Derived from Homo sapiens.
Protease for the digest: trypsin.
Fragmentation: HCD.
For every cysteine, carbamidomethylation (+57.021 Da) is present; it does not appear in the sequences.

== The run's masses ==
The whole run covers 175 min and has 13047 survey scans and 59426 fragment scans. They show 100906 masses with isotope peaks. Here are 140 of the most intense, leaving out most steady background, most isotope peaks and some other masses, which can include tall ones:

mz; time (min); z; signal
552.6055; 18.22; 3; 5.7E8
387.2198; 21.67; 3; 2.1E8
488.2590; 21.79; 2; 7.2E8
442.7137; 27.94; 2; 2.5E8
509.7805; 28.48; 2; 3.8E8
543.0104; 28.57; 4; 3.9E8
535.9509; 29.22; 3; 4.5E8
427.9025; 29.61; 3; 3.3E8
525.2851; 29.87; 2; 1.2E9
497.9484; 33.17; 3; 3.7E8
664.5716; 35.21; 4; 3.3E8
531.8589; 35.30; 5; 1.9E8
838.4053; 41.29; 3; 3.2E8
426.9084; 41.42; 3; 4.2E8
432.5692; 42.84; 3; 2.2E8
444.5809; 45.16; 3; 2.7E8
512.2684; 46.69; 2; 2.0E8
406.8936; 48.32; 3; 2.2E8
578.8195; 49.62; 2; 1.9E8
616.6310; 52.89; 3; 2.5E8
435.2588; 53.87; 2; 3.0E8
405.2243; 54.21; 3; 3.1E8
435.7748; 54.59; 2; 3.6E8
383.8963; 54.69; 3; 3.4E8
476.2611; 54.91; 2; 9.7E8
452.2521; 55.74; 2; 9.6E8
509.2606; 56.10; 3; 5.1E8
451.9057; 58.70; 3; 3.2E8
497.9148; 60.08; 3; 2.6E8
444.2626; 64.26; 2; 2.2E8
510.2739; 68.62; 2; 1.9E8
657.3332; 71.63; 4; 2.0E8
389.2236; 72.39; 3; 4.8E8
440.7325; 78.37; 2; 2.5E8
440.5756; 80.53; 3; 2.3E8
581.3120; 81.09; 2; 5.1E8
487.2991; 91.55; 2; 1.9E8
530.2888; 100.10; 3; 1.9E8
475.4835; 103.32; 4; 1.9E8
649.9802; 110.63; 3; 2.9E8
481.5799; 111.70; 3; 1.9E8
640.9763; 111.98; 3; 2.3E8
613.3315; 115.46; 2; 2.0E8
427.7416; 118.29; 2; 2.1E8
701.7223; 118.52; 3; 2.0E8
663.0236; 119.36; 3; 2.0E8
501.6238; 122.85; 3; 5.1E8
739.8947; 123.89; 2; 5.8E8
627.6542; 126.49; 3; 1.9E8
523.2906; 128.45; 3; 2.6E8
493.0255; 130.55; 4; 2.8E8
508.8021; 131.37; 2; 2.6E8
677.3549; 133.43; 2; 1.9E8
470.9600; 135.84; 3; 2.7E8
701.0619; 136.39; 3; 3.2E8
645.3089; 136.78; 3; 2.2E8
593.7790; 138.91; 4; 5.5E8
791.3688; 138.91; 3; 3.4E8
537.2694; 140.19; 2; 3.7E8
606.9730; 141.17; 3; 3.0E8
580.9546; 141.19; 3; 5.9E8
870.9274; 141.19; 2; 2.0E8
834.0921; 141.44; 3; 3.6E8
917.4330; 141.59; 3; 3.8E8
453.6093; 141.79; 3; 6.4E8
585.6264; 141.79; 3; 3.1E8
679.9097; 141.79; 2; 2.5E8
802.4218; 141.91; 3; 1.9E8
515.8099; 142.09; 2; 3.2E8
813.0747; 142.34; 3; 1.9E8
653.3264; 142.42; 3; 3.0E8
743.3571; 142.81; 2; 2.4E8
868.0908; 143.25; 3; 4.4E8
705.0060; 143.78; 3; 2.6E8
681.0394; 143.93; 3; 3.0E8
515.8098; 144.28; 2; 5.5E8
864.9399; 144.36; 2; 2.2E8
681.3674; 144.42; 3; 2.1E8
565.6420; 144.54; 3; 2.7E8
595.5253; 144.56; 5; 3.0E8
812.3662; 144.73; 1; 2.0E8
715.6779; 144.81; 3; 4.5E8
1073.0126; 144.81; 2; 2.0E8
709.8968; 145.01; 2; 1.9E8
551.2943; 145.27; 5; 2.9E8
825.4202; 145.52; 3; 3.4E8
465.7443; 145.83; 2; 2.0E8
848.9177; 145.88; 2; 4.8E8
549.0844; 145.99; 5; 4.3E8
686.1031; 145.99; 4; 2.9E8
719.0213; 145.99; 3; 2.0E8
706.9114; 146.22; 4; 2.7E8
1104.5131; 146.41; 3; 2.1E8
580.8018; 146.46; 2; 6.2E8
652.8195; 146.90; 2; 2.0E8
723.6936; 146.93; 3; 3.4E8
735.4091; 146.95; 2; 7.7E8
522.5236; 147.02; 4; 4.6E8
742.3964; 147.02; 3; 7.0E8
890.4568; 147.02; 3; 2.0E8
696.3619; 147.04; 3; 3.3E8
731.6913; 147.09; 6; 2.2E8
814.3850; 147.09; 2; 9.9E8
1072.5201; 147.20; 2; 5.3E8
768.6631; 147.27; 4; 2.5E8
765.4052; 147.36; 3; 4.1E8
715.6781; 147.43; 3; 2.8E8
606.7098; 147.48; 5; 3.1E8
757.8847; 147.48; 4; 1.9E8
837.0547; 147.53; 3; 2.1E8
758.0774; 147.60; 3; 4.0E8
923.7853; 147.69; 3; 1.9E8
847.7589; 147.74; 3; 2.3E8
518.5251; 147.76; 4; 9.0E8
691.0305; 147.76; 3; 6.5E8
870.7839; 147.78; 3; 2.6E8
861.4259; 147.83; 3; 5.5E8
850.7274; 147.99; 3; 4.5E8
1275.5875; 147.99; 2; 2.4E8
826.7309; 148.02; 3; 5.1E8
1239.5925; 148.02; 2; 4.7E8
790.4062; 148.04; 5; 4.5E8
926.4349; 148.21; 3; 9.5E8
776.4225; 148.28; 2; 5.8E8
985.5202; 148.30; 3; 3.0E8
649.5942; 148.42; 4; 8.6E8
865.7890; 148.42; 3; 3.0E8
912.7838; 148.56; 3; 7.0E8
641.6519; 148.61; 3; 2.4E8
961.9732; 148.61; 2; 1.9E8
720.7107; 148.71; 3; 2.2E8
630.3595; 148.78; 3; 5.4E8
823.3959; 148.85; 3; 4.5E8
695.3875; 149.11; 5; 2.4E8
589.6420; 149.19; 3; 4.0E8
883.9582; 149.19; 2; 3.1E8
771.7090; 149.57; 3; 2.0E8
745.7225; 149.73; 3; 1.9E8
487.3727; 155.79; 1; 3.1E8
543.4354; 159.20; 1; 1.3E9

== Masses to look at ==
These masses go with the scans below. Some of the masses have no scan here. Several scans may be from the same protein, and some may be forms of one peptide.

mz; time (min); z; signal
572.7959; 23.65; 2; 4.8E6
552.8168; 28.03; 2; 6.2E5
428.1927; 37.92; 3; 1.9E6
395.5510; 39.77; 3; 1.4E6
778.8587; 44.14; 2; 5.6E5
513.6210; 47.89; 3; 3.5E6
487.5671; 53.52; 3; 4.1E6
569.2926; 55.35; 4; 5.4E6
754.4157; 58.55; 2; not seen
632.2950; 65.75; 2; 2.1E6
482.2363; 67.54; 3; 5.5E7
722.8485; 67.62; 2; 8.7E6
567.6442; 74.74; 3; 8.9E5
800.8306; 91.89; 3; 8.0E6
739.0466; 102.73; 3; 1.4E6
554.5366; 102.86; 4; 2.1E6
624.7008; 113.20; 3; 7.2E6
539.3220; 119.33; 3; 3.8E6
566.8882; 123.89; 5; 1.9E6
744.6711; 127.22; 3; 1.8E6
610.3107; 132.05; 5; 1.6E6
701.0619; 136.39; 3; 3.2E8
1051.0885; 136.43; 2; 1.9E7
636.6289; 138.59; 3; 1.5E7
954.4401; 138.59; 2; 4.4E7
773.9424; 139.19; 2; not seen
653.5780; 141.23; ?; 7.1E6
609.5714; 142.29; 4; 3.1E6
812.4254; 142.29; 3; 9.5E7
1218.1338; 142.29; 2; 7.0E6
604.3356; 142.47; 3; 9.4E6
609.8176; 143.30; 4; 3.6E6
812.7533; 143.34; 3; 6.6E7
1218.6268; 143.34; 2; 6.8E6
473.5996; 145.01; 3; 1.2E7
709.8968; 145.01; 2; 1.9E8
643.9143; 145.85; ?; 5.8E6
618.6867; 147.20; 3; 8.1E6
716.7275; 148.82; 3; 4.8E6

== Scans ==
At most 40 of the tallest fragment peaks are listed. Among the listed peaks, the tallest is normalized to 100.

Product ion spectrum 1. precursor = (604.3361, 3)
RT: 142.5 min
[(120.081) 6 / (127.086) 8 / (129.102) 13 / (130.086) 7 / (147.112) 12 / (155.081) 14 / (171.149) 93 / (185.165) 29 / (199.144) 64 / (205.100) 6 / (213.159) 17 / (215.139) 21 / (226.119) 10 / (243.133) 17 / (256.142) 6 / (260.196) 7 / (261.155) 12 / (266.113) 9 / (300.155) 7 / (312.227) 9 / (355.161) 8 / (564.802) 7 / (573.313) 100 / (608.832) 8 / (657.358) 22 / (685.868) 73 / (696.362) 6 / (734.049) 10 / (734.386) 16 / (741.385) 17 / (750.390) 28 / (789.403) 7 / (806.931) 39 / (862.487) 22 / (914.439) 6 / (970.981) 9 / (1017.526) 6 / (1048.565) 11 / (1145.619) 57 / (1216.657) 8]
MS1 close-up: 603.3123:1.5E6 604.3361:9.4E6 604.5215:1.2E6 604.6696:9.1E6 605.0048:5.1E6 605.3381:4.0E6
Suggested sequence: VVLEGPAPWGFRLQGGK
Confidence: confident, 99%
Other candidates: n/a
From: PDZ and LIM domain protein 7 (PDLIM7, Q9NR12)
Fragment ions: 120.081 -> imm F; 127.086 -> int. GP-CO; 129.102 -> y1-H2O; 130.086 -> y1-NH3; 147.112 -> y1; 155.081 -> int. GP; 171.149 -> a2; 185.165 -> int. VL-CO; 199.144 -> b2; 213.159 -> int. VL; 215.139 -> int. LE-CO; 226.119 -> int. GPA; 243.133 -> int. LE; 261.155 -> y3; 300.155 -> int. LEG; 312.227 -> b3; 355.161 -> int. EGPA; 564.802 -> y10-NH3^2; 573.313 -> y10^2; 608.832 -> y11^2; 657.358 -> y12^2; 685.868 -> y13^2; 741.385 -> y14-H2O^2; 750.390 -> y14^2; 806.931 -> y15^2; 862.487 -> y8; 1048.565 -> y9; 1145.619 -> y10; 1216.657 -> y11

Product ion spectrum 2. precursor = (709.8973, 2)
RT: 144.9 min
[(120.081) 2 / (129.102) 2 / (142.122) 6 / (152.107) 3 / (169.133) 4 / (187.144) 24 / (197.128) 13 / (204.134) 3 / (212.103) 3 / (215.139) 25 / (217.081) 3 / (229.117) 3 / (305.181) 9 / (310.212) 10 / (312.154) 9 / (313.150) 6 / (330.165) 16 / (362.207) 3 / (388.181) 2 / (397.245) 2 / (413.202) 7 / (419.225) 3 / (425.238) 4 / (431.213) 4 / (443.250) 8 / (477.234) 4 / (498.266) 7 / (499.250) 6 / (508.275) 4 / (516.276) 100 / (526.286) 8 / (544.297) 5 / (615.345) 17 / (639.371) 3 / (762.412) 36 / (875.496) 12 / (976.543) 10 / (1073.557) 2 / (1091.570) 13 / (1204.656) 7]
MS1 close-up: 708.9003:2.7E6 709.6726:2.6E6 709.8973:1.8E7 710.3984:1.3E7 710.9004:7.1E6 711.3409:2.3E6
Suggested sequence: LTLDTIFVPNTGK
Confidence: confident, 99%
Other candidates: n/a
From: Non-selective voltage-gated ion channel VDAC3 (VDAC3, Q9Y277)
Fragment ions: 120.081 -> imm F; 129.102 -> y1-H2O; 187.144 -> a2; 197.128 -> b2-H2O; 204.134 -> y2; 212.103 -> int. PN; 215.139 -> b2; 217.081 -> int. DT; 229.117 -> int. LD; 305.181 -> y3; 310.212 -> b3-H2O; 312.154 -> int. TLD-H2O; 313.150 -> int. PNT; 330.165 -> int. TLD; 362.207 -> int. TIF; 419.225 -> y4; 425.238 -> b4-H2O; 431.213 -> int. TLDT; 443.250 -> b4; 477.234 -> int. DTIF; 498.266 -> y5-H2O; 499.250 -> y5-NH3; 516.276 -> y5; 526.286 -> b5-H2O; 544.297 -> b5; 615.345 -> y6; 639.371 -> b6-H2O; 762.412 -> y7; 875.496 -> y8; 976.543 -> y9; 1073.557 -> y10-H2O; 1091.570 -> y10; 1204.656 -> y11

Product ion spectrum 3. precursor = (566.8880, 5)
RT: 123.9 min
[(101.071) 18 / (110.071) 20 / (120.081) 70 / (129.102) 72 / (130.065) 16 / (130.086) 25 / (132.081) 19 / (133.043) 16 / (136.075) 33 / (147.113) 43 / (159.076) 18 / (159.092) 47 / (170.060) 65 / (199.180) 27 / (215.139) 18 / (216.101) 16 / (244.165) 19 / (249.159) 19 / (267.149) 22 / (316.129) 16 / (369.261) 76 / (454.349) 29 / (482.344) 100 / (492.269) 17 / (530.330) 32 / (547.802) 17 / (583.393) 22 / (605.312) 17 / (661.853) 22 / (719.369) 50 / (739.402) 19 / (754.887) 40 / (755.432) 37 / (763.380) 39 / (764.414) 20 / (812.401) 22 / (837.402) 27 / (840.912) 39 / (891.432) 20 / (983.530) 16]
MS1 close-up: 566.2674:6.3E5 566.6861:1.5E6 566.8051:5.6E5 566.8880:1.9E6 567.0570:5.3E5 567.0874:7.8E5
Suggested sequence: MQREEQCILYLGPRYGFGEAGKPK at M+3
Confidence: tentative, 40%
Other candidates: TINSSQEPAPGM[Oxidation]KPNWPRSRYPATK at M+1 (doubtful, 15%); something unlisted (tentative, 45%)
From: Peptidyl-prolyl cis-trans isomerase FKBP5 (FKBP5, Q13451), if the peptide is right
Fragment ions under the best match: 101.071 -> imm Q; 120.081 -> imm F; 129.102 -> y1-H2O; 130.086 -> y1-NH3; 133.043 -> imm C(cam); 136.075 -> imm Y; 147.113 -> y1; 244.165 -> y2; 605.312 -> y11^2

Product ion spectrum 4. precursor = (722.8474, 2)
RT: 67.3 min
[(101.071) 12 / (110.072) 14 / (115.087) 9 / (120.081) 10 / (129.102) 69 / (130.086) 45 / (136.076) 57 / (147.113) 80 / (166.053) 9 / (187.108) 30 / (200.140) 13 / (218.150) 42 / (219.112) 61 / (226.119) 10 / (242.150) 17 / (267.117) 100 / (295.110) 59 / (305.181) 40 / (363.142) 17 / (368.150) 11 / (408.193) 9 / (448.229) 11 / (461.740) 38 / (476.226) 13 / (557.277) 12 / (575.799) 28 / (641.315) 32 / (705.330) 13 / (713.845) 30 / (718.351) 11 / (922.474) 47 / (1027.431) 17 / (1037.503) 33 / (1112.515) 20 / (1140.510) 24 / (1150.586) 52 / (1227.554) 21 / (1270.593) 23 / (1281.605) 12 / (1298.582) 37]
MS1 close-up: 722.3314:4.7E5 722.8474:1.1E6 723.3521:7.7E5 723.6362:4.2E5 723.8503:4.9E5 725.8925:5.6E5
Suggested sequence: YMLDCRTSLSAK
Confidence: confident, 99%
Other candidates: n/a
From: Non-selective voltage-gated ion channel VDAC3 (VDAC3, Q9Y277)
Fragment ions: 129.102 -> y1-H2O; 130.086 -> y1-NH3; 136.076 -> imm Y; 147.113 -> y1; 200.140 -> y2-H2O; 218.150 -> y2; 267.117 -> a2; 295.110 -> b2; 305.181 -> y3; 408.193 -> b3; 461.740 -> y8^2; 575.799 -> y10^2; 641.315 -> y11^2; 713.845 -> prec-H2O^2; 922.474 -> y8; 1027.431 -> b8; 1037.503 -> y9; 1112.515 -> a9; 1140.510 -> b9; 1150.586 -> y10; 1227.554 -> b10; 1270.593 -> a11; 1298.582 -> b11

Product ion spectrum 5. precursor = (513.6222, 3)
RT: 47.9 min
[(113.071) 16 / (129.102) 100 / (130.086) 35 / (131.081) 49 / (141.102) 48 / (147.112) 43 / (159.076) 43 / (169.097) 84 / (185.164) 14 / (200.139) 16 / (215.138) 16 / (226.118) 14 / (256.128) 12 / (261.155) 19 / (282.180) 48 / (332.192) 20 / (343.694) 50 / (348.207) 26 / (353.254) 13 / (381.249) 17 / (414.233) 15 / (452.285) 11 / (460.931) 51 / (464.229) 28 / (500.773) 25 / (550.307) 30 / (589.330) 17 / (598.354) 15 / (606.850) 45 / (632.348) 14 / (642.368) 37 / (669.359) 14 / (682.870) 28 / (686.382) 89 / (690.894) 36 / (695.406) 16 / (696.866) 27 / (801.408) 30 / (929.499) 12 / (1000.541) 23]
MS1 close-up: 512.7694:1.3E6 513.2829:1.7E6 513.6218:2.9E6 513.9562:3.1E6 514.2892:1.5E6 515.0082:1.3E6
Suggested sequence: ASPALVAKDPGTVANK
Confidence: confident, 99%
Other candidates: n/a
From: Signal transducing adapter molecule 1 (STAM, Q92783)
Fragment ions: 129.102 -> y1-H2O; 130.086 -> y1-NH3; 131.081 -> y2^2; 141.102 -> int. PA-CO; 147.112 -> y1; 159.076 -> b2; 169.097 -> int. PA; 200.139 -> int. AK; 256.128 -> b3; 261.155 -> y2; 282.180 -> int. PAL; 332.192 -> y3; 343.694 -> y7^2; 381.249 -> int. PALV; 414.233 -> y4-NH3; 452.285 -> int. PALVA; 460.931 -> y14^3; 500.773 -> y10^2; 550.307 -> y11^2; 589.330 -> y6; 606.850 -> y12^2; 642.368 -> y13^2; 669.359 -> y7-NH3; 686.382 -> y7; 690.894 -> y14^2; 801.408 -> y8; 929.499 -> y9; 1000.541 -> y10

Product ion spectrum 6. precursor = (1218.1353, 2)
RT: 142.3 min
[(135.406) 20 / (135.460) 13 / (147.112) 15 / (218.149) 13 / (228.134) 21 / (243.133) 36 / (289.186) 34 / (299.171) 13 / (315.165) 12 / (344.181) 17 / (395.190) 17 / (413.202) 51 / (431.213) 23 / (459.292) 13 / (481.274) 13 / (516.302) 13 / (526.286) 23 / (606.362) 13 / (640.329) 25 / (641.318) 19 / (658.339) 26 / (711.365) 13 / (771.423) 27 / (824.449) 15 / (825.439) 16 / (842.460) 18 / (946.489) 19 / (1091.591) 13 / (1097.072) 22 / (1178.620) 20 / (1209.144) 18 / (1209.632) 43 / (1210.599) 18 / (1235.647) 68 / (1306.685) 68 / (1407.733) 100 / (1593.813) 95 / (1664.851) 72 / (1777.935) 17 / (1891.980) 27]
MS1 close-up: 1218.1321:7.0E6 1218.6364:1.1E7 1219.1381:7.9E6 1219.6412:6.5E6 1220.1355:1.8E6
Suggested sequence: IETSINLAWTAGSNNTRFGIAAK
Confidence: confident, 99%
Other candidates: n/a
From: Non-selective voltage-gated ion channel VDAC3 (VDAC3, Q9Y277)
Fragment ions: 147.112 -> y1; 218.149 -> y2; 228.134 -> int. IN; 243.133 -> b2; 289.186 -> y3; 299.171 -> int. NLA; 315.165 -> int. SIN; 344.181 -> b3; 413.202 -> b4-H2O; 431.213 -> b4; 459.292 -> y5; 526.286 -> b5-H2O; 606.362 -> y6; 640.329 -> b6-H2O; 641.318 -> b6-NH3; 658.339 -> b6; 771.423 -> b7; 824.449 -> b8-H2O; 825.439 -> b8-NH3; 842.460 -> b8; 946.489 -> y18^2; 1091.591 -> y10; 1097.072 -> y21^2; 1178.620 -> y11; 1209.632 -> prec-NH3^2; 1235.647 -> y12; 1306.685 -> y13; 1407.733 -> y14; 1593.813 -> y15; 1664.851 -> y16; 1777.935 -> y17; 1891.980 -> y18

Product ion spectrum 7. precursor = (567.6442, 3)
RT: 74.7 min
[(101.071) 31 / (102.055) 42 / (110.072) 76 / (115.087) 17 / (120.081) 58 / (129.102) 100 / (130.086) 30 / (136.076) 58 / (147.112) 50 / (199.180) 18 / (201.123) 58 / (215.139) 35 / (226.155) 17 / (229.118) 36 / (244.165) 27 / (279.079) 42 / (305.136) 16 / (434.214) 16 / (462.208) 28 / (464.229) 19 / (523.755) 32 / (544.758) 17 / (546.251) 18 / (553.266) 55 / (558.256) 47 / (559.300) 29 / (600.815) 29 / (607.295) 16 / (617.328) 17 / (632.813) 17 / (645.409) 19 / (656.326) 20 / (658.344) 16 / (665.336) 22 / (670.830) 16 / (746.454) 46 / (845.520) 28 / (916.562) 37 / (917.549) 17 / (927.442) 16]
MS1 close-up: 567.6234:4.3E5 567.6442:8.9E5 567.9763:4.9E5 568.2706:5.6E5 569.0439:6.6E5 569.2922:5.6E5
Suggested sequence: VEEAENIAVTSGVVRK
Confidence: fairly confident, 90%
Other candidates: n/a
From: Gamma-synuclein (SNCG, O76070)
Fragment ions: 102.055 -> imm E; 129.102 -> y1-H2O; 130.086 -> y1-NH3; 147.112 -> y1; 201.123 -> a2; 229.118 -> b2; 645.409 -> y6; 746.454 -> y7; 845.520 -> y8; 916.562 -> y9

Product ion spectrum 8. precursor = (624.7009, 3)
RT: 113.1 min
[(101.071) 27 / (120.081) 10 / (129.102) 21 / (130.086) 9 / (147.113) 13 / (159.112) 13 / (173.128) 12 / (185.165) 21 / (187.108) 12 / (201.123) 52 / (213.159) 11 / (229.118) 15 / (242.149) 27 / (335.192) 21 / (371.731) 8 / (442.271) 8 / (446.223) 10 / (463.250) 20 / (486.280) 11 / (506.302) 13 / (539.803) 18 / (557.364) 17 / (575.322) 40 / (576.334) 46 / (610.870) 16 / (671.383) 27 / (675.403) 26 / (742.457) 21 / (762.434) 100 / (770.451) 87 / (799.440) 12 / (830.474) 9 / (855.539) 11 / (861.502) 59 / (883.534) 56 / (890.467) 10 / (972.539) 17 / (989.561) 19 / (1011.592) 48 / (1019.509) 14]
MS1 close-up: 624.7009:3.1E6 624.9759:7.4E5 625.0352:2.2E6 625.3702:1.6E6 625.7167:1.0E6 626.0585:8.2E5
Suggested sequence: VLQRSSVLQVSVLQSTK
Confidence: confident, 99%
Other candidates: n/a
From: 2',5'-phosphodiesterase 12 (PDE12, Q6L8Q7)
Fragment ions: 101.071 -> imm Q; 129.102 -> y1-H2O; 130.086 -> y1-NH3; 147.113 -> y1; 159.112 -> int. SV-CO; 185.165 -> a2; 187.108 -> int. SV; 213.159 -> b2; 242.149 -> int. LQ; 335.192 -> y3; 442.271 -> b8^2; 446.223 -> y4-NH3; 463.250 -> y4; 486.280 -> y9-H2O^2; 506.302 -> b9^2; 576.334 -> y5; 671.383 -> b6; 675.403 -> y6; 742.457 -> a7; 762.434 -> y7; 770.451 -> b7; 830.474 -> y15^2; 855.539 -> a8; 861.502 -> y8; 883.534 -> b8; 972.539 -> y9-NH3; 989.561 -> y9; 1011.592 -> b9

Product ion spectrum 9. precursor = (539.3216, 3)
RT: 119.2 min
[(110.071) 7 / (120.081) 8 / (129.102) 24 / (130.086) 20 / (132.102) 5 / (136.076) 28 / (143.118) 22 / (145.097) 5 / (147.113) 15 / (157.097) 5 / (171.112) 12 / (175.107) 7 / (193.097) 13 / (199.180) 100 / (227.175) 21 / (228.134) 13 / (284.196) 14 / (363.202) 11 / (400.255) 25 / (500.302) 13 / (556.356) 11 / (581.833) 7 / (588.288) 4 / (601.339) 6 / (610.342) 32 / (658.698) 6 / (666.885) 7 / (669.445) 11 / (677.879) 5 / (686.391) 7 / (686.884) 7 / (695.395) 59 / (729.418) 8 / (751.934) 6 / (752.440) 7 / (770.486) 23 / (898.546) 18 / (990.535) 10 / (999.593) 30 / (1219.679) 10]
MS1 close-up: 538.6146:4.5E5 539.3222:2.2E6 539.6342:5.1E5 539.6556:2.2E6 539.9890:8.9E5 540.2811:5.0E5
Suggested sequence: LIGLGYTQTLRPGVK
Confidence: confident, 99%
Other candidates: n/a
From: Non-selective voltage-gated ion channel VDAC3 (VDAC3, Q9Y277)
Fragment ions: 129.102 -> y1-H2O; 130.086 -> y1-NH3; 136.076 -> imm Y; 143.118 -> int. IG-CO; 147.113 -> y1; 157.097 -> int. GV; 171.112 -> int. IG; 199.180 -> a2; 227.175 -> b2; 228.134 -> int. GLG; 284.196 -> b3; 400.255 -> y4; 500.302 -> y9^2; 556.356 -> y5; 581.833 -> y10^2; 601.339 -> y11-H2O^2; 610.342 -> y11^2; 666.885 -> y12^2; 669.445 -> y6; 686.391 -> y13-H2O^2; 686.884 -> y13-NH3^2; 695.395 -> y13^2; 751.934 -> y14^2; 752.440 -> y14^2 iso1; 770.486 -> y7; 898.546 -> y8; 999.593 -> y9; 1219.679 -> y11

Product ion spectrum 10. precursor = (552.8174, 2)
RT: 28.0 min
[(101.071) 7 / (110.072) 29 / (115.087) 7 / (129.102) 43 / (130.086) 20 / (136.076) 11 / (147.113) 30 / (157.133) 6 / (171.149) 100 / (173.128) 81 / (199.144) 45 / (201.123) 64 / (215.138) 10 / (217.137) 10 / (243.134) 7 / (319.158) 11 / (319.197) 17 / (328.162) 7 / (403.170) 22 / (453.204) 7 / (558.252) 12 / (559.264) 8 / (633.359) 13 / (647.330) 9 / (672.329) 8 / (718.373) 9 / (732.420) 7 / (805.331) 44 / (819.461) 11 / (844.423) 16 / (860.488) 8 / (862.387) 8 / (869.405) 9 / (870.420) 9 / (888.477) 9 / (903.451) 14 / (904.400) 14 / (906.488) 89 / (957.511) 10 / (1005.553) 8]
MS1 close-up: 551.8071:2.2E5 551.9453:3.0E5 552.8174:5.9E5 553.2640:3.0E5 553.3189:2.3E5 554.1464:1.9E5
Suggested sequence: VVSSVNTVATK
Confidence: confident, 99%
Other candidates: n/a
From: Gamma-synuclein (SNCG, O76070)
Fragment ions: 129.102 -> y1-H2O; 130.086 -> y1-NH3; 147.113 -> y1; 171.149 -> a2; 173.128 -> int. TV-CO; 199.144 -> b2; 201.123 -> int. TV; 319.197 -> y3; 633.359 -> y6; 732.420 -> y7; 819.461 -> y8; 888.477 -> y9-H2O; 906.488 -> y9; 1005.553 -> y10

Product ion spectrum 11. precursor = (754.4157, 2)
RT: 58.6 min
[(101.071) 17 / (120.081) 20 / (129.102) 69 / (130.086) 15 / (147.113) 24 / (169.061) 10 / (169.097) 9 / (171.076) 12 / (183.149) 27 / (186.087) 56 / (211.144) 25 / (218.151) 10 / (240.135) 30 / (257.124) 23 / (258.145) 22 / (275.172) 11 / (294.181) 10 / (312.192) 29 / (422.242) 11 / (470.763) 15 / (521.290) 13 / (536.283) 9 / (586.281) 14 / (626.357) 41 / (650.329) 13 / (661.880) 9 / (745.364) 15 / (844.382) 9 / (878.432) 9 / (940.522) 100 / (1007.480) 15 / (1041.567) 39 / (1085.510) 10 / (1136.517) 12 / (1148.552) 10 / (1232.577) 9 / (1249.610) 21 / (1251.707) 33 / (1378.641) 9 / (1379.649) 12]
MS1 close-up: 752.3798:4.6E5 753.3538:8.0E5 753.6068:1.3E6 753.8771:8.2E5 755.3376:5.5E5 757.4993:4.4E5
Suggested sequence: GQAPITPQQGQALAK
Confidence: confident, 99%
Other candidates: n/a
From: Rho-related GTP-binding protein RhoG (RHOG, P84095)
Fragment ions: 101.071 -> imm Q; 129.102 -> y1-H2O; 130.086 -> y1-NH3; 147.113 -> y1; 169.061 -> b2-NH3; 169.097 -> int. AP; 183.149 -> int. PI-CO; 186.087 -> b2; 211.144 -> int. PI; 218.151 -> y2; 257.124 -> b3; 294.181 -> int. PIT-H2O; 312.192 -> int. PIT; 422.242 -> y8^2; 470.763 -> y9^2; 521.290 -> y10^2; 626.357 -> y12^2; 661.880 -> y13^2; 940.522 -> y9; 1041.567 -> y10; 1251.707 -> y12

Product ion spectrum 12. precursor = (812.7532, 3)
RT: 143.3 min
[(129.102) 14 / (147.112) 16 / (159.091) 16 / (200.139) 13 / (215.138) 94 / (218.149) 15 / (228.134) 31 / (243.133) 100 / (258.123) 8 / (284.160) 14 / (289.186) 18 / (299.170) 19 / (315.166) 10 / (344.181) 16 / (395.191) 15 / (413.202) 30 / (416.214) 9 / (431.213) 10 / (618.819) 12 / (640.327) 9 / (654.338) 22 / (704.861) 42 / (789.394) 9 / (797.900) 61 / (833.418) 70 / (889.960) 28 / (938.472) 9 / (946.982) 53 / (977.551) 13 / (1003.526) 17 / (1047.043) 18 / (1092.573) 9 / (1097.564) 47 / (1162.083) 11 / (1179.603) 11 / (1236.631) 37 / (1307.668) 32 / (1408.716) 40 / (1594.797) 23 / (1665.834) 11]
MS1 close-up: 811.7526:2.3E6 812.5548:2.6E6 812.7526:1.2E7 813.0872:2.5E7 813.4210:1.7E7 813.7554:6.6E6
Relative to scan 6, the neutral mass is about 0.98 Da heavier. The peaks in common include scan 6's b2, b3, b4, y1, y2 and y3. Moved by the same mass: that scan's y10 to 1092.573, y11 to 1179.603, y12 to 1236.631, y13 to 1307.668, y14 to 1408.716.
Suggested sequence: IETSINLAWTAGSN[Deamidated]NTRFGIAAK
Confidence: confident, 98%
Other candidates: n/a
From: Non-selective voltage-gated ion channel VDAC3 (VDAC3, Q9Y277)
Fragment ions: 129.102 -> y1-H2O; 147.112 -> y1; 159.091 -> imm W; 200.139 -> y2-H2O; 215.138 -> a2; 218.149 -> y2; 228.134 -> int. IN; 243.133 -> b2; 258.123 -> int. AW; 289.186 -> y3; 299.170 -> int. NLA; 315.166 -> int. SIN; 344.181 -> b3; 413.202 -> b4-H2O; 416.214 -> int. TSIN; 431.213 -> b4; 618.819 -> y12^2; 640.327 -> b6-H2O; 654.338 -> y13^2; 704.861 -> y14^2; 789.394 -> y15-NH3^2; 797.900 -> y15^2; 833.418 -> y16^2; 889.960 -> y17^2; 938.472 -> y18-NH3^2; 946.982 -> y18^2; 977.551 -> y9; 1003.526 -> y19^2; 1047.043 -> y20^2; 1092.573 -> y10; 1097.564 -> y21^2; 1162.083 -> y22^2; 1179.603 -> y11; 1236.631 -> y12; 1307.668 -> y13; 1408.716 -> y14; 1594.797 -> y15; 1665.834 -> y16

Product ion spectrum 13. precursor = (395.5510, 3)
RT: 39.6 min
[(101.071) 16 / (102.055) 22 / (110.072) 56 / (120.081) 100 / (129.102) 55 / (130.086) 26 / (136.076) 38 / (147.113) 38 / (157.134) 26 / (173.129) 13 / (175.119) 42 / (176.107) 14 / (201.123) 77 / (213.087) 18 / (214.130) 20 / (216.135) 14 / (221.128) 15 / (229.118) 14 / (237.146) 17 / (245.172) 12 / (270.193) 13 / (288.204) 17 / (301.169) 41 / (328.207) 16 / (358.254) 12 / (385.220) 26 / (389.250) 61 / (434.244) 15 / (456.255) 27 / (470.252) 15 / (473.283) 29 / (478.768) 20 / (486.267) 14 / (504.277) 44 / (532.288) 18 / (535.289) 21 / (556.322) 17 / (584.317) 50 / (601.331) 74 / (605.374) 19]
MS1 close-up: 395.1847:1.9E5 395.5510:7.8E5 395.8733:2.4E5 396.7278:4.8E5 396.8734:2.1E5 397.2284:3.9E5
Suggested sequence: DLRAQPDTLR
Confidence: confident, 99%
Other candidates: n/a
From: Rho-related GTP-binding protein RhoG (RHOG, P84095)
Fragment ions: 101.071 -> imm Q; 175.119 -> y1; 201.123 -> a2; 213.087 -> int. PD; 229.118 -> b2; 270.193 -> y2-H2O; 288.204 -> y2; 301.169 -> y5^2; 385.220 -> b3; 389.250 -> y3; 456.255 -> b4; 470.252 -> y8-NH3^2; 478.768 -> y8^2; 486.267 -> y4-H2O; 504.277 -> y4; 556.322 -> a5; 584.317 -> b5; 601.331 -> y5

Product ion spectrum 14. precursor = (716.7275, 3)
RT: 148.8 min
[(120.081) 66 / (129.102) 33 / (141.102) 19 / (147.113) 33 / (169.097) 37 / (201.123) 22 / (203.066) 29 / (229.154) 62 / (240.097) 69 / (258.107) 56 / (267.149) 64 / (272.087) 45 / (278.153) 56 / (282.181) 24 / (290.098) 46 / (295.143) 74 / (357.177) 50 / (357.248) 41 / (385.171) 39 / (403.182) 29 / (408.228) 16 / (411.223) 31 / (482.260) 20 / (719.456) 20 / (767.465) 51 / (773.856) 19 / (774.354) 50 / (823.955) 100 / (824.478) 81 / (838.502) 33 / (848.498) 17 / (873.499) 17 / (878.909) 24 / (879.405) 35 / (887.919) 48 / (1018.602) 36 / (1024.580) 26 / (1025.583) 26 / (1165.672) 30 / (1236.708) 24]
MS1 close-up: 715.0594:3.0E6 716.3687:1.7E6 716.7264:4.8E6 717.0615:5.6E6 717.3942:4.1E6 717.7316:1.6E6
Suggested sequence: SDSLVPALEAFGLEGVFRIK
Confidence: confident, 99%
Other candidates: n/a
From: 2',5'-phosphodiesterase 12 (PDE12, Q6L8Q7)
Fragment ions: 120.081 -> imm F; 129.102 -> y1-H2O; 147.113 -> y1; 203.066 -> b2; 272.087 -> b3-H2O; 282.181 -> int. PAL; 290.098 -> b3; 357.177 -> int. GLEG; 385.171 -> b4-H2O; 403.182 -> b4; 411.223 -> int. PALE; 482.260 -> int. PALEA; 719.456 -> y6; 848.498 -> y7; 873.499 -> y16^2; 1018.602 -> y9; 1165.672 -> y10; 1236.708 -> y11

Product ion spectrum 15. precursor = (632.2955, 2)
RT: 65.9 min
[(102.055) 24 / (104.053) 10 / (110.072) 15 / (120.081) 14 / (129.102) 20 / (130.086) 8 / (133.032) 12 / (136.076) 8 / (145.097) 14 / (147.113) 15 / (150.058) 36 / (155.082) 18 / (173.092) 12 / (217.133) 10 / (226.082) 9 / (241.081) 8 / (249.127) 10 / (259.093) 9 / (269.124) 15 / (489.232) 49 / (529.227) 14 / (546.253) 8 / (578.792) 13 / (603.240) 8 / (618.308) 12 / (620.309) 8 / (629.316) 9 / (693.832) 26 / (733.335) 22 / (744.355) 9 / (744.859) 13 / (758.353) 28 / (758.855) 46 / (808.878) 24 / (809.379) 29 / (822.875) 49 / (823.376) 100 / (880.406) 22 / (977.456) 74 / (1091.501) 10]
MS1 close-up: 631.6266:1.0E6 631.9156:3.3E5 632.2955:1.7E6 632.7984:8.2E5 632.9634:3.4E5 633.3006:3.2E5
Suggested sequence: ATNPFDQDVEK
Confidence: confident, 99%
Other candidates: n/a
From: Signal transducing adapter molecule 1 (STAM, Q92783)
Fragment ions: 102.055 -> imm E; 120.081 -> imm F; 129.102 -> y1-H2O; 130.086 -> y1-NH3; 145.097 -> a2; 147.113 -> y1; 155.082 -> b2-H2O; 173.092 -> b2; 269.124 -> b3-H2O; 489.232 -> y8^2; 546.253 -> y9^2; 603.240 -> int. PFDQD; 618.308 -> y5; 733.335 -> y6; 880.406 -> y7; 977.456 -> y8; 1091.501 -> y9

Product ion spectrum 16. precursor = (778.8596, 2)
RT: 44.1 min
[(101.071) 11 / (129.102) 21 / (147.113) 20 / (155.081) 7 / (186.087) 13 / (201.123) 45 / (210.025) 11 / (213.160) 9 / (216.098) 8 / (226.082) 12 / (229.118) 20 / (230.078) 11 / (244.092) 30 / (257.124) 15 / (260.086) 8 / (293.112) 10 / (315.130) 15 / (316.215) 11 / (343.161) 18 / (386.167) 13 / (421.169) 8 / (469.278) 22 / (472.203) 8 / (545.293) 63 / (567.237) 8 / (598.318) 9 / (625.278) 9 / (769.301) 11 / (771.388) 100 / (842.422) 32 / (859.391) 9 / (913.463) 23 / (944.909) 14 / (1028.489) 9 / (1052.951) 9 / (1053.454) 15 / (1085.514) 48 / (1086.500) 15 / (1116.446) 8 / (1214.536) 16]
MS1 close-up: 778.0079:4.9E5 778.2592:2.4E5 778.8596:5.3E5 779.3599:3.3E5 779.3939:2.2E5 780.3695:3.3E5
Suggested sequence: DLNEGDAAPEPTEAK
Confidence: confident, 99%
Other candidates: n/a
From: Breast carcinoma-amplified sequence 1 (BCAS1, O75363)
Fragment ions: 129.102 -> y1-H2O; 147.113 -> y1; 201.123 -> a2; 216.098 -> int. NE-CO; 226.082 -> int. NE-H2O; 229.118 -> b2; 244.092 -> int. NE; 315.130 -> int. GDAA; 343.161 -> b3; 472.203 -> b4; 545.293 -> y5; 625.278 -> int. PEPTEA; 769.301 -> b8-NH3; 771.388 -> y7; 842.422 -> y8; 913.463 -> y9; 1028.489 -> y10; 1085.514 -> y11

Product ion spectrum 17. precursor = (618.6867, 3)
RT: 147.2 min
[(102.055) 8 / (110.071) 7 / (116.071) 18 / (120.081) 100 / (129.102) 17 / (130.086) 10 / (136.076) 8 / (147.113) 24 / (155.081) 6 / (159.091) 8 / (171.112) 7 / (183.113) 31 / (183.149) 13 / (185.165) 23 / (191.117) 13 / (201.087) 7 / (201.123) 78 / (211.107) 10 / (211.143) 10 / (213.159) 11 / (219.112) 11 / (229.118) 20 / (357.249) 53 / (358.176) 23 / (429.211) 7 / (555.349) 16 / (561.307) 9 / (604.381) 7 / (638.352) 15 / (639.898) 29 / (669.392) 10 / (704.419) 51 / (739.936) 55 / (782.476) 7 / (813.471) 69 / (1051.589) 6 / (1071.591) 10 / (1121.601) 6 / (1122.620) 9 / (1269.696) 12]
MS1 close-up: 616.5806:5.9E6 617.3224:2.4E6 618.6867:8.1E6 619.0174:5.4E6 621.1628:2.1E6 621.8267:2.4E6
Suggested sequence: EVFAEAVRAVLNPTPIK
Confidence: confident, 99%
Other candidates: n/a
From: Rho-related GTP-binding protein RhoG (RHOG, P84095)
Fragment ions: 102.055 -> a1; 120.081 -> imm F; 129.102 -> y1-H2O; 130.086 -> y1-NH3; 147.113 -> y1; 171.112 -> int. AV; 183.149 -> int. PI-CO; 185.165 -> int. VL-CO; 191.117 -> int. FA-CO; 201.087 -> int. AE; 201.123 -> a2; 211.107 -> b2-H2O; 211.143 -> int. PI; 213.159 -> int. VL; 219.112 -> int. FA; 229.118 -> b2; 357.249 -> y3; 358.176 -> b3-H2O; 429.211 -> b4-H2O; 555.349 -> y5; 604.381 -> y11^2; 639.898 -> y12^2; 669.392 -> y6; 704.419 -> y13^2; 739.936 -> y14^2; 782.476 -> y7; 813.471 -> y15^2

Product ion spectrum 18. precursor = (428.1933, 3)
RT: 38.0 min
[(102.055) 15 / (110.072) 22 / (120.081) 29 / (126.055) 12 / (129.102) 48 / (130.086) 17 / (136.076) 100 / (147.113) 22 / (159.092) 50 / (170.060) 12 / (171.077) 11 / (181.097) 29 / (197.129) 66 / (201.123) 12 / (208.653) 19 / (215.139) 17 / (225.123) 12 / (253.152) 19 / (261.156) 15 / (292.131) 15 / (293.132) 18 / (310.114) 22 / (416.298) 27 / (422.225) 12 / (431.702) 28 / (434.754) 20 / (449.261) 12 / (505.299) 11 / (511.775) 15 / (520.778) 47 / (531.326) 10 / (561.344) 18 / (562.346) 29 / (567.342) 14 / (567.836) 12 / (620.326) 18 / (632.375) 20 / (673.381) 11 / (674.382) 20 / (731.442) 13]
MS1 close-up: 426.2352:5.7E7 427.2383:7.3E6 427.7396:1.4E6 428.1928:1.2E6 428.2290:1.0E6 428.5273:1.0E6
Suggested sequence: ESWEMDTKEK
Confidence: fairly confident, 90%
Other candidates: n/a
From: Peptidyl-prolyl cis-trans isomerase FKBP5 (FKBP5, Q13451)
Fragment ions: 102.055 -> a1; 129.102 -> y1-H2O; 130.086 -> y1-NH3; 147.113 -> y1; 159.092 -> imm W; 253.152 -> y4^2; 431.702 -> y7-H2O^2; 505.299 -> y4; 620.326 -> y5

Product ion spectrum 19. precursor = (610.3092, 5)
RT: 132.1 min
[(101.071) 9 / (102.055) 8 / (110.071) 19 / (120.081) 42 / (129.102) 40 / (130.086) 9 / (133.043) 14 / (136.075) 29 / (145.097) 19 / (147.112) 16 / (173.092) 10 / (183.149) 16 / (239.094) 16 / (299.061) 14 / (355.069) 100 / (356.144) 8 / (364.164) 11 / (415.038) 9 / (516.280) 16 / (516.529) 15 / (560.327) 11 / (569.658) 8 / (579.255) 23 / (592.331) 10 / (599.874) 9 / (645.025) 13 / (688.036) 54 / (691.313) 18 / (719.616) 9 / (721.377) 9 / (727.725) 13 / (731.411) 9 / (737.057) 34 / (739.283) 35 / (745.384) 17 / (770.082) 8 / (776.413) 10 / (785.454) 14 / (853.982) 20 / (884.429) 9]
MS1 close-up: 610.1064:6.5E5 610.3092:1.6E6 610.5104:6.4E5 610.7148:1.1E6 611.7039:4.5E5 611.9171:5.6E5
Suggested sequence: VIRGRYLVALGHAYHPEEFVCSQCGK at M+1
Confidence: fairly confident, 90%
Other candidates: n/a
From: PDZ and LIM domain protein 7 (PDLIM7, Q9NR12)
Fragment ions: 101.071 -> imm Q; 102.055 -> imm E; 110.071 -> imm H; 120.081 -> imm F; 129.102 -> y1-H2O; 130.086 -> y1-NH3; 133.043 -> imm C(cam); 136.075 -> imm Y; 147.112 -> y1; 356.144 -> int. PEE; 364.164 -> y3; 569.658 -> b15^3; 579.255 -> y5; 599.874 -> b11^2; 645.025 -> b17^3; 688.036 -> b18^3; 737.057 -> b19^3; 739.283 -> y6; 770.082 -> b20^3; 785.454 -> b14^2; 853.982 -> b15^2

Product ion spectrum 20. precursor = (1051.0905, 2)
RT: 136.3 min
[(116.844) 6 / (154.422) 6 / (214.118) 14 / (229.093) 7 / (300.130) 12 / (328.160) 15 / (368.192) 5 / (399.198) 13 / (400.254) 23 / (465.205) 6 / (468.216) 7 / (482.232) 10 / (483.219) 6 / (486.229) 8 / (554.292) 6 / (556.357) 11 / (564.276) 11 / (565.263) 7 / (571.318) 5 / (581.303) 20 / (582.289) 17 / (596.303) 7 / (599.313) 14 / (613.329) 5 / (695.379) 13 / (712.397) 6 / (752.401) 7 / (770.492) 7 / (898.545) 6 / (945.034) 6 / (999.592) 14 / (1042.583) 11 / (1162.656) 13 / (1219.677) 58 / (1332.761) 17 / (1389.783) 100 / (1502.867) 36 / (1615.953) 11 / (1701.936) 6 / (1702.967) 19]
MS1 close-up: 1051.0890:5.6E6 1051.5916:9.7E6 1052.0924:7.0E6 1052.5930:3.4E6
Against scan 9, the neutral mass is about 485.22 Da heavier. The peaks in common include scan 9's y4, y5, y7, y8, y9 and y11. Moved by the same mass: scan 9's b2 to 712.397 (b7 here).
Suggested sequence: VNNASLIGLGYTQTLRPGVK
Confidence: confident, 99%
Other candidates: n/a
From: Non-selective voltage-gated ion channel VDAC3 (VDAC3, Q9Y277)
Fragment ions: 214.118 -> b2; 229.093 -> int. NN; 300.130 -> int. NNA; 328.160 -> b3; 399.198 -> b4; 400.254 -> y4; 468.216 -> b5-H2O; 486.229 -> b5; 556.357 -> y5; 571.318 -> a6; 581.303 -> b6-H2O; 582.289 -> b6-NH3; 599.313 -> b6; 712.397 -> b7; 770.492 -> y7; 898.545 -> y8; 999.592 -> y9; 1042.583 -> prec-NH3^2; 1162.656 -> y10; 1219.677 -> y11; 1332.761 -> y12; 1389.783 -> y13; 1502.867 -> y14; 1615.953 -> y15; 1701.936 -> b16; 1702.967 -> y16

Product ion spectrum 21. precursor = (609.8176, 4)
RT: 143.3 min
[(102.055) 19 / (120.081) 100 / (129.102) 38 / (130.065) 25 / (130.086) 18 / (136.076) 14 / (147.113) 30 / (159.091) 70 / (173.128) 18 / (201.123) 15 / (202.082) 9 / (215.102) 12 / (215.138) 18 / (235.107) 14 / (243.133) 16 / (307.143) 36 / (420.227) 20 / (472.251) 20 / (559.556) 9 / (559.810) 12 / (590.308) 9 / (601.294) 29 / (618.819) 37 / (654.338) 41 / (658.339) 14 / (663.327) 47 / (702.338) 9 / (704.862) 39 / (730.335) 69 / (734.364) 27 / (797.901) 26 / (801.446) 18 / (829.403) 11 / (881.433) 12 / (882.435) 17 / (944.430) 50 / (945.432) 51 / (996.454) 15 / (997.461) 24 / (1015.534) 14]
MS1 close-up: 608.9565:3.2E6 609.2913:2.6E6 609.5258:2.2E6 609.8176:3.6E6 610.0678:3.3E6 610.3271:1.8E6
Suggested sequence: IETSINLAWTAGSN[Deamidated]NTRFGIAAK
Confidence: tentative, 50%
Other candidates: IETSINLAWTAGSNN[Deamidated]TRFGIAAK (doubtful, 35%); something unlisted (doubtful, 15%)
From: Non-selective voltage-gated ion channel VDAC3 (VDAC3, Q9Y277), if the peptide is right
Fragment ions under the best match: 102.055 -> imm E; 120.081 -> imm F; 129.102 -> y1-H2O; 130.086 -> y1-NH3; 147.113 -> y1; 159.091 -> imm W; 201.123 -> y2-NH3; 215.138 -> a2; 243.133 -> b2; 472.251 -> int. LAWT; 590.308 -> y11^2; 618.819 -> y12^2; 654.338 -> y13^2; 658.339 -> b6; 704.862 -> y14^2; 797.901 -> y15^2

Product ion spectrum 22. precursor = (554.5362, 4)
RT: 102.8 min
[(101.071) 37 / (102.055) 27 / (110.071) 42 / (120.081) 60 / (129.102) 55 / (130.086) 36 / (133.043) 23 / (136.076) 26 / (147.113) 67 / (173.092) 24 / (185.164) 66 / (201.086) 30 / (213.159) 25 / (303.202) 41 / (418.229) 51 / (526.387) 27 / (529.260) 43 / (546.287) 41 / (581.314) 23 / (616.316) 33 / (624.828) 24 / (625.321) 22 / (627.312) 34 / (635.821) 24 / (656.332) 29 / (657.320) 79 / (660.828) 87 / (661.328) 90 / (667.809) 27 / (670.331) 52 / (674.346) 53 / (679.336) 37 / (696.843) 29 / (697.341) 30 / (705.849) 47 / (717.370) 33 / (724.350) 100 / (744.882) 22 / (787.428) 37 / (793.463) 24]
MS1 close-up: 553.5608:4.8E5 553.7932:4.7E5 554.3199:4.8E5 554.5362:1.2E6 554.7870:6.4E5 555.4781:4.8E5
Suggested sequence: QIHAVRYLECSALQQDGVK
Confidence: confident, 99%
Other candidates: n/a
From: Rho-related GTP-binding protein RhoG (RHOG, P84095)
Fragment ions: 101.071 -> a1; 102.055 -> imm E; 110.071 -> imm H; 129.102 -> y1-H2O; 130.086 -> y1-NH3; 133.043 -> imm C(cam); 136.076 -> imm Y; 147.113 -> y1; 303.202 -> y3; 418.229 -> y4; 529.260 -> y5-NH3; 546.287 -> y5; 627.312 -> b10-NH3^2; 635.821 -> b10^2; 656.332 -> y6-H2O; 657.320 -> b17^3; 670.331 -> b11-H2O^2; 674.346 -> y6; 679.336 -> b11^2; 705.849 -> b12-H2O^2; 787.428 -> y7

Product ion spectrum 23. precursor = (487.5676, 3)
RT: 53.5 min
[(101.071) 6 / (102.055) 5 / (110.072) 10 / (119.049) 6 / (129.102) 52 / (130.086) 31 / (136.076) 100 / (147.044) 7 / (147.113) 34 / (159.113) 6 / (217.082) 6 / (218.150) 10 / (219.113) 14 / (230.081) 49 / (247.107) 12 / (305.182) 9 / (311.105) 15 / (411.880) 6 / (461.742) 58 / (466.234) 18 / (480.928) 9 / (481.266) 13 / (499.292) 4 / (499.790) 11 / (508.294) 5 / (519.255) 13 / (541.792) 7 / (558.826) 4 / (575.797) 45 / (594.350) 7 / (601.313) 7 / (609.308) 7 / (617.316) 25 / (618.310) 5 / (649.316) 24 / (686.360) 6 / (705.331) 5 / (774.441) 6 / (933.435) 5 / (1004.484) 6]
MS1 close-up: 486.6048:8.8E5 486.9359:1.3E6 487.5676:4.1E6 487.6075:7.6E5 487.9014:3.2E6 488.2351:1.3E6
Relative to scan 4, this peptide measures about 16.00 Da heavier. The peaks in common include scan 4's y1, y2, y3, y8^2 and y10^2. Shifted by that mass, divided by the ion's charge: scan 4's b2 to 311.105, y11^2 to 649.316.
Suggested sequence: YM[Oxidation]LDCRTSLSAK
Confidence: confident, 99%
Other candidates: n/a
From: Non-selective voltage-gated ion channel VDAC3 (VDAC3, Q9Y277)
Fragment ions: 129.102 -> y1-H2O; 130.086 -> y1-NH3; 136.076 -> imm Y; 147.113 -> y1; 218.150 -> y2; 247.107 -> b2-CH4SO; 305.182 -> y3; 311.105 -> b2; 461.742 -> y8^2; 466.234 -> prec-CH4SO^3; 519.255 -> y9^2; 575.797 -> y10^2; 617.316 -> y11-CH4SO^2; 649.316 -> y11^2

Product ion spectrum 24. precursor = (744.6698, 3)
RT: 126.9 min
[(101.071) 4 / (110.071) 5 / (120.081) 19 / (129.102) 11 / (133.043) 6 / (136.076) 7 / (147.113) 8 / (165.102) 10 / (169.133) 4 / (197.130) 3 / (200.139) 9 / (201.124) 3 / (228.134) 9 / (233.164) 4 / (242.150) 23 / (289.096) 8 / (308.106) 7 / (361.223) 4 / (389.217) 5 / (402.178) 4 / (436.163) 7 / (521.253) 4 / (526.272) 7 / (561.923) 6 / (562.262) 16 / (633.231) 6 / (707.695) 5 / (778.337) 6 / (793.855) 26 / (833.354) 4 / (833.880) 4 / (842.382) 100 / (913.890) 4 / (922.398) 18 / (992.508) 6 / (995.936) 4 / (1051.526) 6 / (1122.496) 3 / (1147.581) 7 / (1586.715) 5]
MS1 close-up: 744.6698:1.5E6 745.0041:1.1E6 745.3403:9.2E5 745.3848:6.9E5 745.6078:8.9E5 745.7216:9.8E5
Suggested sequence: GAIFCPPCYDVRYAPSCAK
Confidence: fairly confident, 90%
Other candidates: n/a
From: PDZ and LIM domain protein 7 (PDLIM7, Q9NR12)
Fragment ions: 101.071 -> a2; 120.081 -> imm F; 129.102 -> y1-H2O; 133.043 -> imm C(cam); 136.076 -> imm Y; 147.113 -> y1; 200.139 -> y2-H2O; 201.124 -> y2-NH3; 242.150 -> b3; 308.106 -> int. FC; 361.223 -> a4; 389.217 -> b4; 526.272 -> y9^2; 562.262 -> y5; 633.231 -> int. PPCYD; 793.855 -> y13^2; 833.880 -> y14-NH3^2; 842.382 -> y14^2; 913.890 -> y15-NH3^2; 922.398 -> y15^2; 995.936 -> y16^2; 1051.526 -> y9; 1586.715 -> y13

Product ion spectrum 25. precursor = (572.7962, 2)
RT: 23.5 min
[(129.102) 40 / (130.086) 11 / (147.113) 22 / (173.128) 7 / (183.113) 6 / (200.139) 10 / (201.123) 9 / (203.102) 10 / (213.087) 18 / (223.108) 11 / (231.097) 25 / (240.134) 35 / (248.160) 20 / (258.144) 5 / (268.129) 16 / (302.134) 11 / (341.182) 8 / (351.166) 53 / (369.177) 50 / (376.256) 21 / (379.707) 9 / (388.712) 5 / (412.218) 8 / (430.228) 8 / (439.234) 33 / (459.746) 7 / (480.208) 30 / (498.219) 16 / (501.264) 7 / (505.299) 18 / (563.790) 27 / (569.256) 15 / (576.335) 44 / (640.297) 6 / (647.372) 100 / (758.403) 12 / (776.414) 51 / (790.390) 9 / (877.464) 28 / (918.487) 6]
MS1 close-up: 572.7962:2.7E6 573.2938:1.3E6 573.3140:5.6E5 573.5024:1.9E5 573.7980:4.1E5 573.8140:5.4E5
Suggested sequence: [Gln->pyro-Glu]-QGVTEAAEKTK
Confidence: confident, 99%
Other candidates: n/a
From: Gamma-synuclein (SNCG, O76070) (or a close relative)
Fragment ions: 129.102 -> y1-H2O; 130.086 -> y1-NH3; 147.113 -> y1; 173.128 -> int. VT-CO; 183.113 -> int. VT-H2O; 201.123 -> int. VT; 203.102 -> int. TE-CO; 213.087 -> int. TE-H2O; 231.097 -> int. TE; 240.134 -> a3; 248.160 -> y2; 258.144 -> int. EK; 268.129 -> b3; 302.134 -> int. TEA; 341.182 -> a4; 351.166 -> b4-H2O; 369.177 -> b4; 376.256 -> y3; 379.707 -> y7-H2O^2; 388.712 -> y7^2; 430.228 -> y8-H2O^2; 439.234 -> y8^2; 480.208 -> b5-H2O; 498.219 -> b5; 505.299 -> y4; 563.790 -> prec-H2O^2; 569.256 -> b6; 576.335 -> y5; 640.297 -> b7; 647.372 -> y6; 758.403 -> y7-H2O; 776.414 -> y7; 877.464 -> y8

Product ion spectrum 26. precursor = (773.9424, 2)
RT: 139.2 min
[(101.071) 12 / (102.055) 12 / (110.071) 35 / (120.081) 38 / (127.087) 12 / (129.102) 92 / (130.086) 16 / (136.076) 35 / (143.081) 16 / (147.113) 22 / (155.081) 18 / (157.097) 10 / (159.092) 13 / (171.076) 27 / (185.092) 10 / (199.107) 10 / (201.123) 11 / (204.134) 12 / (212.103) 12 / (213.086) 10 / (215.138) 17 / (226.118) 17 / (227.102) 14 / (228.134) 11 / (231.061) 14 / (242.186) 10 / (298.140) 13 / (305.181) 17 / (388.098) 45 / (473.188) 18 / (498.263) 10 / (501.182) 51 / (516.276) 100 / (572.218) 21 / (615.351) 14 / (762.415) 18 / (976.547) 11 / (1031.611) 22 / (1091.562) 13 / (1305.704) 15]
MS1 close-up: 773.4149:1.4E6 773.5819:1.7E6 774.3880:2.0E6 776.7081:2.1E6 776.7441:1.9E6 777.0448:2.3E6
Relative to scan 2, this peptide measures about 128.09 Da heavier. Shared peaks include scan 2's y2, y3, y5, y6, y7, y9 and y10.
Suggested sequence: KLTLDTIFVPNTGK
Confidence: confident, 99%
Other candidates: n/a
From: Non-selective voltage-gated ion channel VDAC3 (VDAC3, Q9Y277)
Fragment ions: 120.081 -> imm F; 129.102 -> y1-H2O; 130.086 -> y1-NH3; 147.113 -> y1; 204.134 -> y2; 242.186 -> b2; 305.181 -> y3; 498.263 -> y5-H2O; 516.276 -> y5; 615.351 -> y6; 762.415 -> y7; 976.547 -> y9; 1031.611 -> b9; 1091.562 -> y10; 1305.704 -> y12

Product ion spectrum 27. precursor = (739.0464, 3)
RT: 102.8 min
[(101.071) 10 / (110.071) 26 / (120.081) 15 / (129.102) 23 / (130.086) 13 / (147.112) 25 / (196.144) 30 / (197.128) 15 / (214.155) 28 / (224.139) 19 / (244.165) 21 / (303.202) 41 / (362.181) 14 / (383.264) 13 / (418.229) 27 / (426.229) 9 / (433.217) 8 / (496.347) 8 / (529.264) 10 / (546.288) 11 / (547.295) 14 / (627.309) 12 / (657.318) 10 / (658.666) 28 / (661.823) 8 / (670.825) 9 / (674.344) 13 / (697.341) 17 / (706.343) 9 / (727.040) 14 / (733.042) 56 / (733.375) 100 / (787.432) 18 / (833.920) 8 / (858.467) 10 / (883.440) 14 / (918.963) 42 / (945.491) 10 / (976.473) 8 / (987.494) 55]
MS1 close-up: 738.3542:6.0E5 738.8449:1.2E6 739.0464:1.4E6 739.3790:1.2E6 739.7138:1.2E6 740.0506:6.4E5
The same neutral mass as scan 22, at another charge and at about the same time. Recurring here: that scan's y1, y3, y4, y5, y6 and y7.
Suggested sequence: QIHAVRYLECSALQQDGVK
Confidence: confident, 99%
Other candidates: n/a
From: Rho-related GTP-binding protein RhoG (RHOG, P84095)
Fragment ions: 101.071 -> a1; 110.071 -> imm H; 129.102 -> y1-H2O; 130.086 -> y1-NH3; 147.112 -> y1; 214.155 -> a2; 224.139 -> b2-H2O; 303.202 -> y3; 362.181 -> b3-NH3; 418.229 -> y4; 426.229 -> b7-NH3^2; 433.217 -> b4-NH3; 529.264 -> y5-NH3; 546.288 -> y5; 547.295 -> b9-NH3^2; 627.309 -> b10-NH3^2; 657.318 -> y6-NH3; 658.666 -> y17^3; 670.825 -> b11-NH3^2; 674.344 -> y6; 706.343 -> b12-NH3^2; 733.042 -> prec-H2O^3; 733.375 -> prec-NH3^3; 787.432 -> y7; 833.920 -> y14^2; 858.467 -> y8; 883.440 -> y15^2; 918.963 -> y16^2; 945.491 -> y9; 976.473 -> b17-H2O^2; 987.494 -> y17^2

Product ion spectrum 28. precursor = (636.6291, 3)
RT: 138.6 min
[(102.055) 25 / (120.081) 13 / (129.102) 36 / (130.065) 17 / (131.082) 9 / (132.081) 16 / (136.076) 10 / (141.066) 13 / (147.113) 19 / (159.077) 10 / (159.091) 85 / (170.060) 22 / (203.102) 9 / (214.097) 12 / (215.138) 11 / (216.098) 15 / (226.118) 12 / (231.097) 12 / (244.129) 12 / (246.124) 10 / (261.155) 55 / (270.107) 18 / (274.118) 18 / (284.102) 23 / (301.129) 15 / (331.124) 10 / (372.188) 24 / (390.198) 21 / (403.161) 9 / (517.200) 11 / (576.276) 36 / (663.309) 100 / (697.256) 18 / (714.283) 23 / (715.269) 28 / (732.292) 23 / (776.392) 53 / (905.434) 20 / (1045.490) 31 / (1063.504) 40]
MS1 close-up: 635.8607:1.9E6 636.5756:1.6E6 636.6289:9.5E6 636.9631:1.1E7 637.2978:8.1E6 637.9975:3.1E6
Suggested sequence: WNTDNTLGTEISWENK
Confidence: confident, 99%
Other candidates: n/a
From: Non-selective voltage-gated ion channel VDAC3 (VDAC3, Q9Y277)
Fragment ions: 102.055 -> imm E; 129.102 -> y1-H2O; 131.082 -> y2^2; 141.066 -> int. GT-H2O; 147.113 -> y1; 159.077 -> int. GT; 159.091 -> imm W; 203.102 -> int. TE-CO; 215.138 -> int. TL; 216.098 -> int. NT; 231.097 -> int. TE; 244.129 -> y2-NH3; 246.124 -> int. SW-CO; 261.155 -> y2; 274.118 -> int. SW; 284.102 -> b2-NH3; 301.129 -> b2; 331.124 -> int. NTD; 372.188 -> y3-H2O; 390.198 -> y3; 403.161 -> int. SWE; 517.200 -> b4; 576.276 -> y4; 663.309 -> y5; 714.283 -> b6-H2O; 715.269 -> b6-NH3; 732.292 -> b6; 776.392 -> y6; 905.434 -> y7; 1045.490 -> y9-H2O; 1063.504 -> y9

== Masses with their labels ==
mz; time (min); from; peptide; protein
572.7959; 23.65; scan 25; [Gln->pyro-Glu]-QGVTEAAEKTK; SNCG (or a close relative)
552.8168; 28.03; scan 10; VVSSVNTVATK; SNCG
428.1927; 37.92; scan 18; ESWEMDTKEK; FKBP5
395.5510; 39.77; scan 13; DLRAQPDTLR; RHOG
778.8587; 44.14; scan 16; DLNEGDAAPEPTEAK; BCAS1
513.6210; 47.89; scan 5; ASPALVAKDPGTVANK; STAM
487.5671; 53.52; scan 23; YM[Oxidation]LDCRTSLSAK; VDAC3
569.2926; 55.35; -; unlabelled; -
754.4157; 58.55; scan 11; GQAPITPQQGQALAK; RHOG
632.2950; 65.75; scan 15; ATNPFDQDVEK; STAM
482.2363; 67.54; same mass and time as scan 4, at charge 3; YMLDCRTSLSAK; VDAC3
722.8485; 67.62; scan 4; YMLDCRTSLSAK; VDAC3
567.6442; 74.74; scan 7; VEEAENIAVTSGVVRK; SNCG
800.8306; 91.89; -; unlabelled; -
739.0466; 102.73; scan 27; QIHAVRYLECSALQQDGVK; RHOG
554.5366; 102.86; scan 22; QIHAVRYLECSALQQDGVK; RHOG
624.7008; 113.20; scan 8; VLQRSSVLQVSVLQSTK; PDE12
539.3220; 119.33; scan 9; LIGLGYTQTLRPGVK; VDAC3
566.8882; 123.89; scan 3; MQREEQCILYLGPRYGFGEAGKPK at M+3 (only a guess); FKBP5, if the peptide is right
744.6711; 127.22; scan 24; GAIFCPPCYDVRYAPSCAK; PDLIM7
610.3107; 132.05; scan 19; VIRGRYLVALGHAYHPEEFVCSQCGK at M+1; PDLIM7
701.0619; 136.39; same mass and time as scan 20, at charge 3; VNNASLIGLGYTQTLRPGVK; VDAC3
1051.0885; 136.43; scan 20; VNNASLIGLGYTQTLRPGVK; VDAC3
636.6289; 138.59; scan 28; WNTDNTLGTEISWENK; VDAC3
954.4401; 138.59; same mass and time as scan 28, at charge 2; WNTDNTLGTEISWENK; VDAC3
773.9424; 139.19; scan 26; KLTLDTIFVPNTGK; VDAC3
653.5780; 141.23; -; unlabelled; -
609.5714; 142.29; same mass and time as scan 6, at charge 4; IETSINLAWTAGSNNTRFGIAAK; VDAC3
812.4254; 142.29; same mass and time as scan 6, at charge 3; IETSINLAWTAGSNNTRFGIAAK; VDAC3
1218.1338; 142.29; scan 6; IETSINLAWTAGSNNTRFGIAAK; VDAC3
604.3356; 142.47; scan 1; VVLEGPAPWGFRLQGGK; PDLIM7
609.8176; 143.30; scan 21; IETSINLAWTAGSN[Deamidated]NTRFGIAAK (only a guess); VDAC3, if the peptide is right
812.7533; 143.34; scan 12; IETSINLAWTAGSN[Deamidated]NTRFGIAAK; VDAC3
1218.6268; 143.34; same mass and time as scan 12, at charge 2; IETSINLAWTAGSN[Deamidated]NTRFGIAAK; VDAC3
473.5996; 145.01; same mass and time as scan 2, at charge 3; LTLDTIFVPNTGK; VDAC3
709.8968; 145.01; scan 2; LTLDTIFVPNTGK; VDAC3
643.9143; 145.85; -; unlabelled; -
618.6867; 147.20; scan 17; EVFAEAVRAVLNPTPIK; RHOG
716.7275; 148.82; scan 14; SDSLVPALEAFGLEGVFRIK; PDE12

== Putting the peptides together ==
- Scans 1, 19 and 24: 3 peptides of PDZ and LIM domain protein 7 (PDLIM7, Q9NR12). These scans cover residues 6-22, 288-313 and 325-343 of its 457 residues.
- Scans 2, 4, 6, 9, 12, 20, 23, 26 and 28: 7 peptides of Non-selective voltage-gated ion channel VDAC3 (VDAC3, Q9Y277). These scans cover residues 75-90, 96-109 and 202-256 of its 283 residues. Scan 21 may belong here too.
- Scans 5 and 15: 2 peptides of Signal transducing adapter molecule 1 (STAM, Q92783). These scans cover residues 5-15 and 155-170 of its 540 residues.
- Scans 7, 10 and 25: 3 peptides of Gamma-synuclein (SNCG, O76070). These scans cover residues 24-34, 70-80 and 82-97 of its 127 residues. 1 of the peptides could also come from a close relative.
- Scans 8 and 14: 2 peptides of 2',5'-phosphodiesterase 12 (PDE12, Q6L8Q7). These scans cover residues 358-377 and 428-444 of its 609 residues.
- Scans 11, 13, 17, 22 and 27: 4 peptides of Rho-related GTP-binding protein RhoG (RHOG, P84095). These scans cover residues 118-127 and 133-183 of its 191 residues.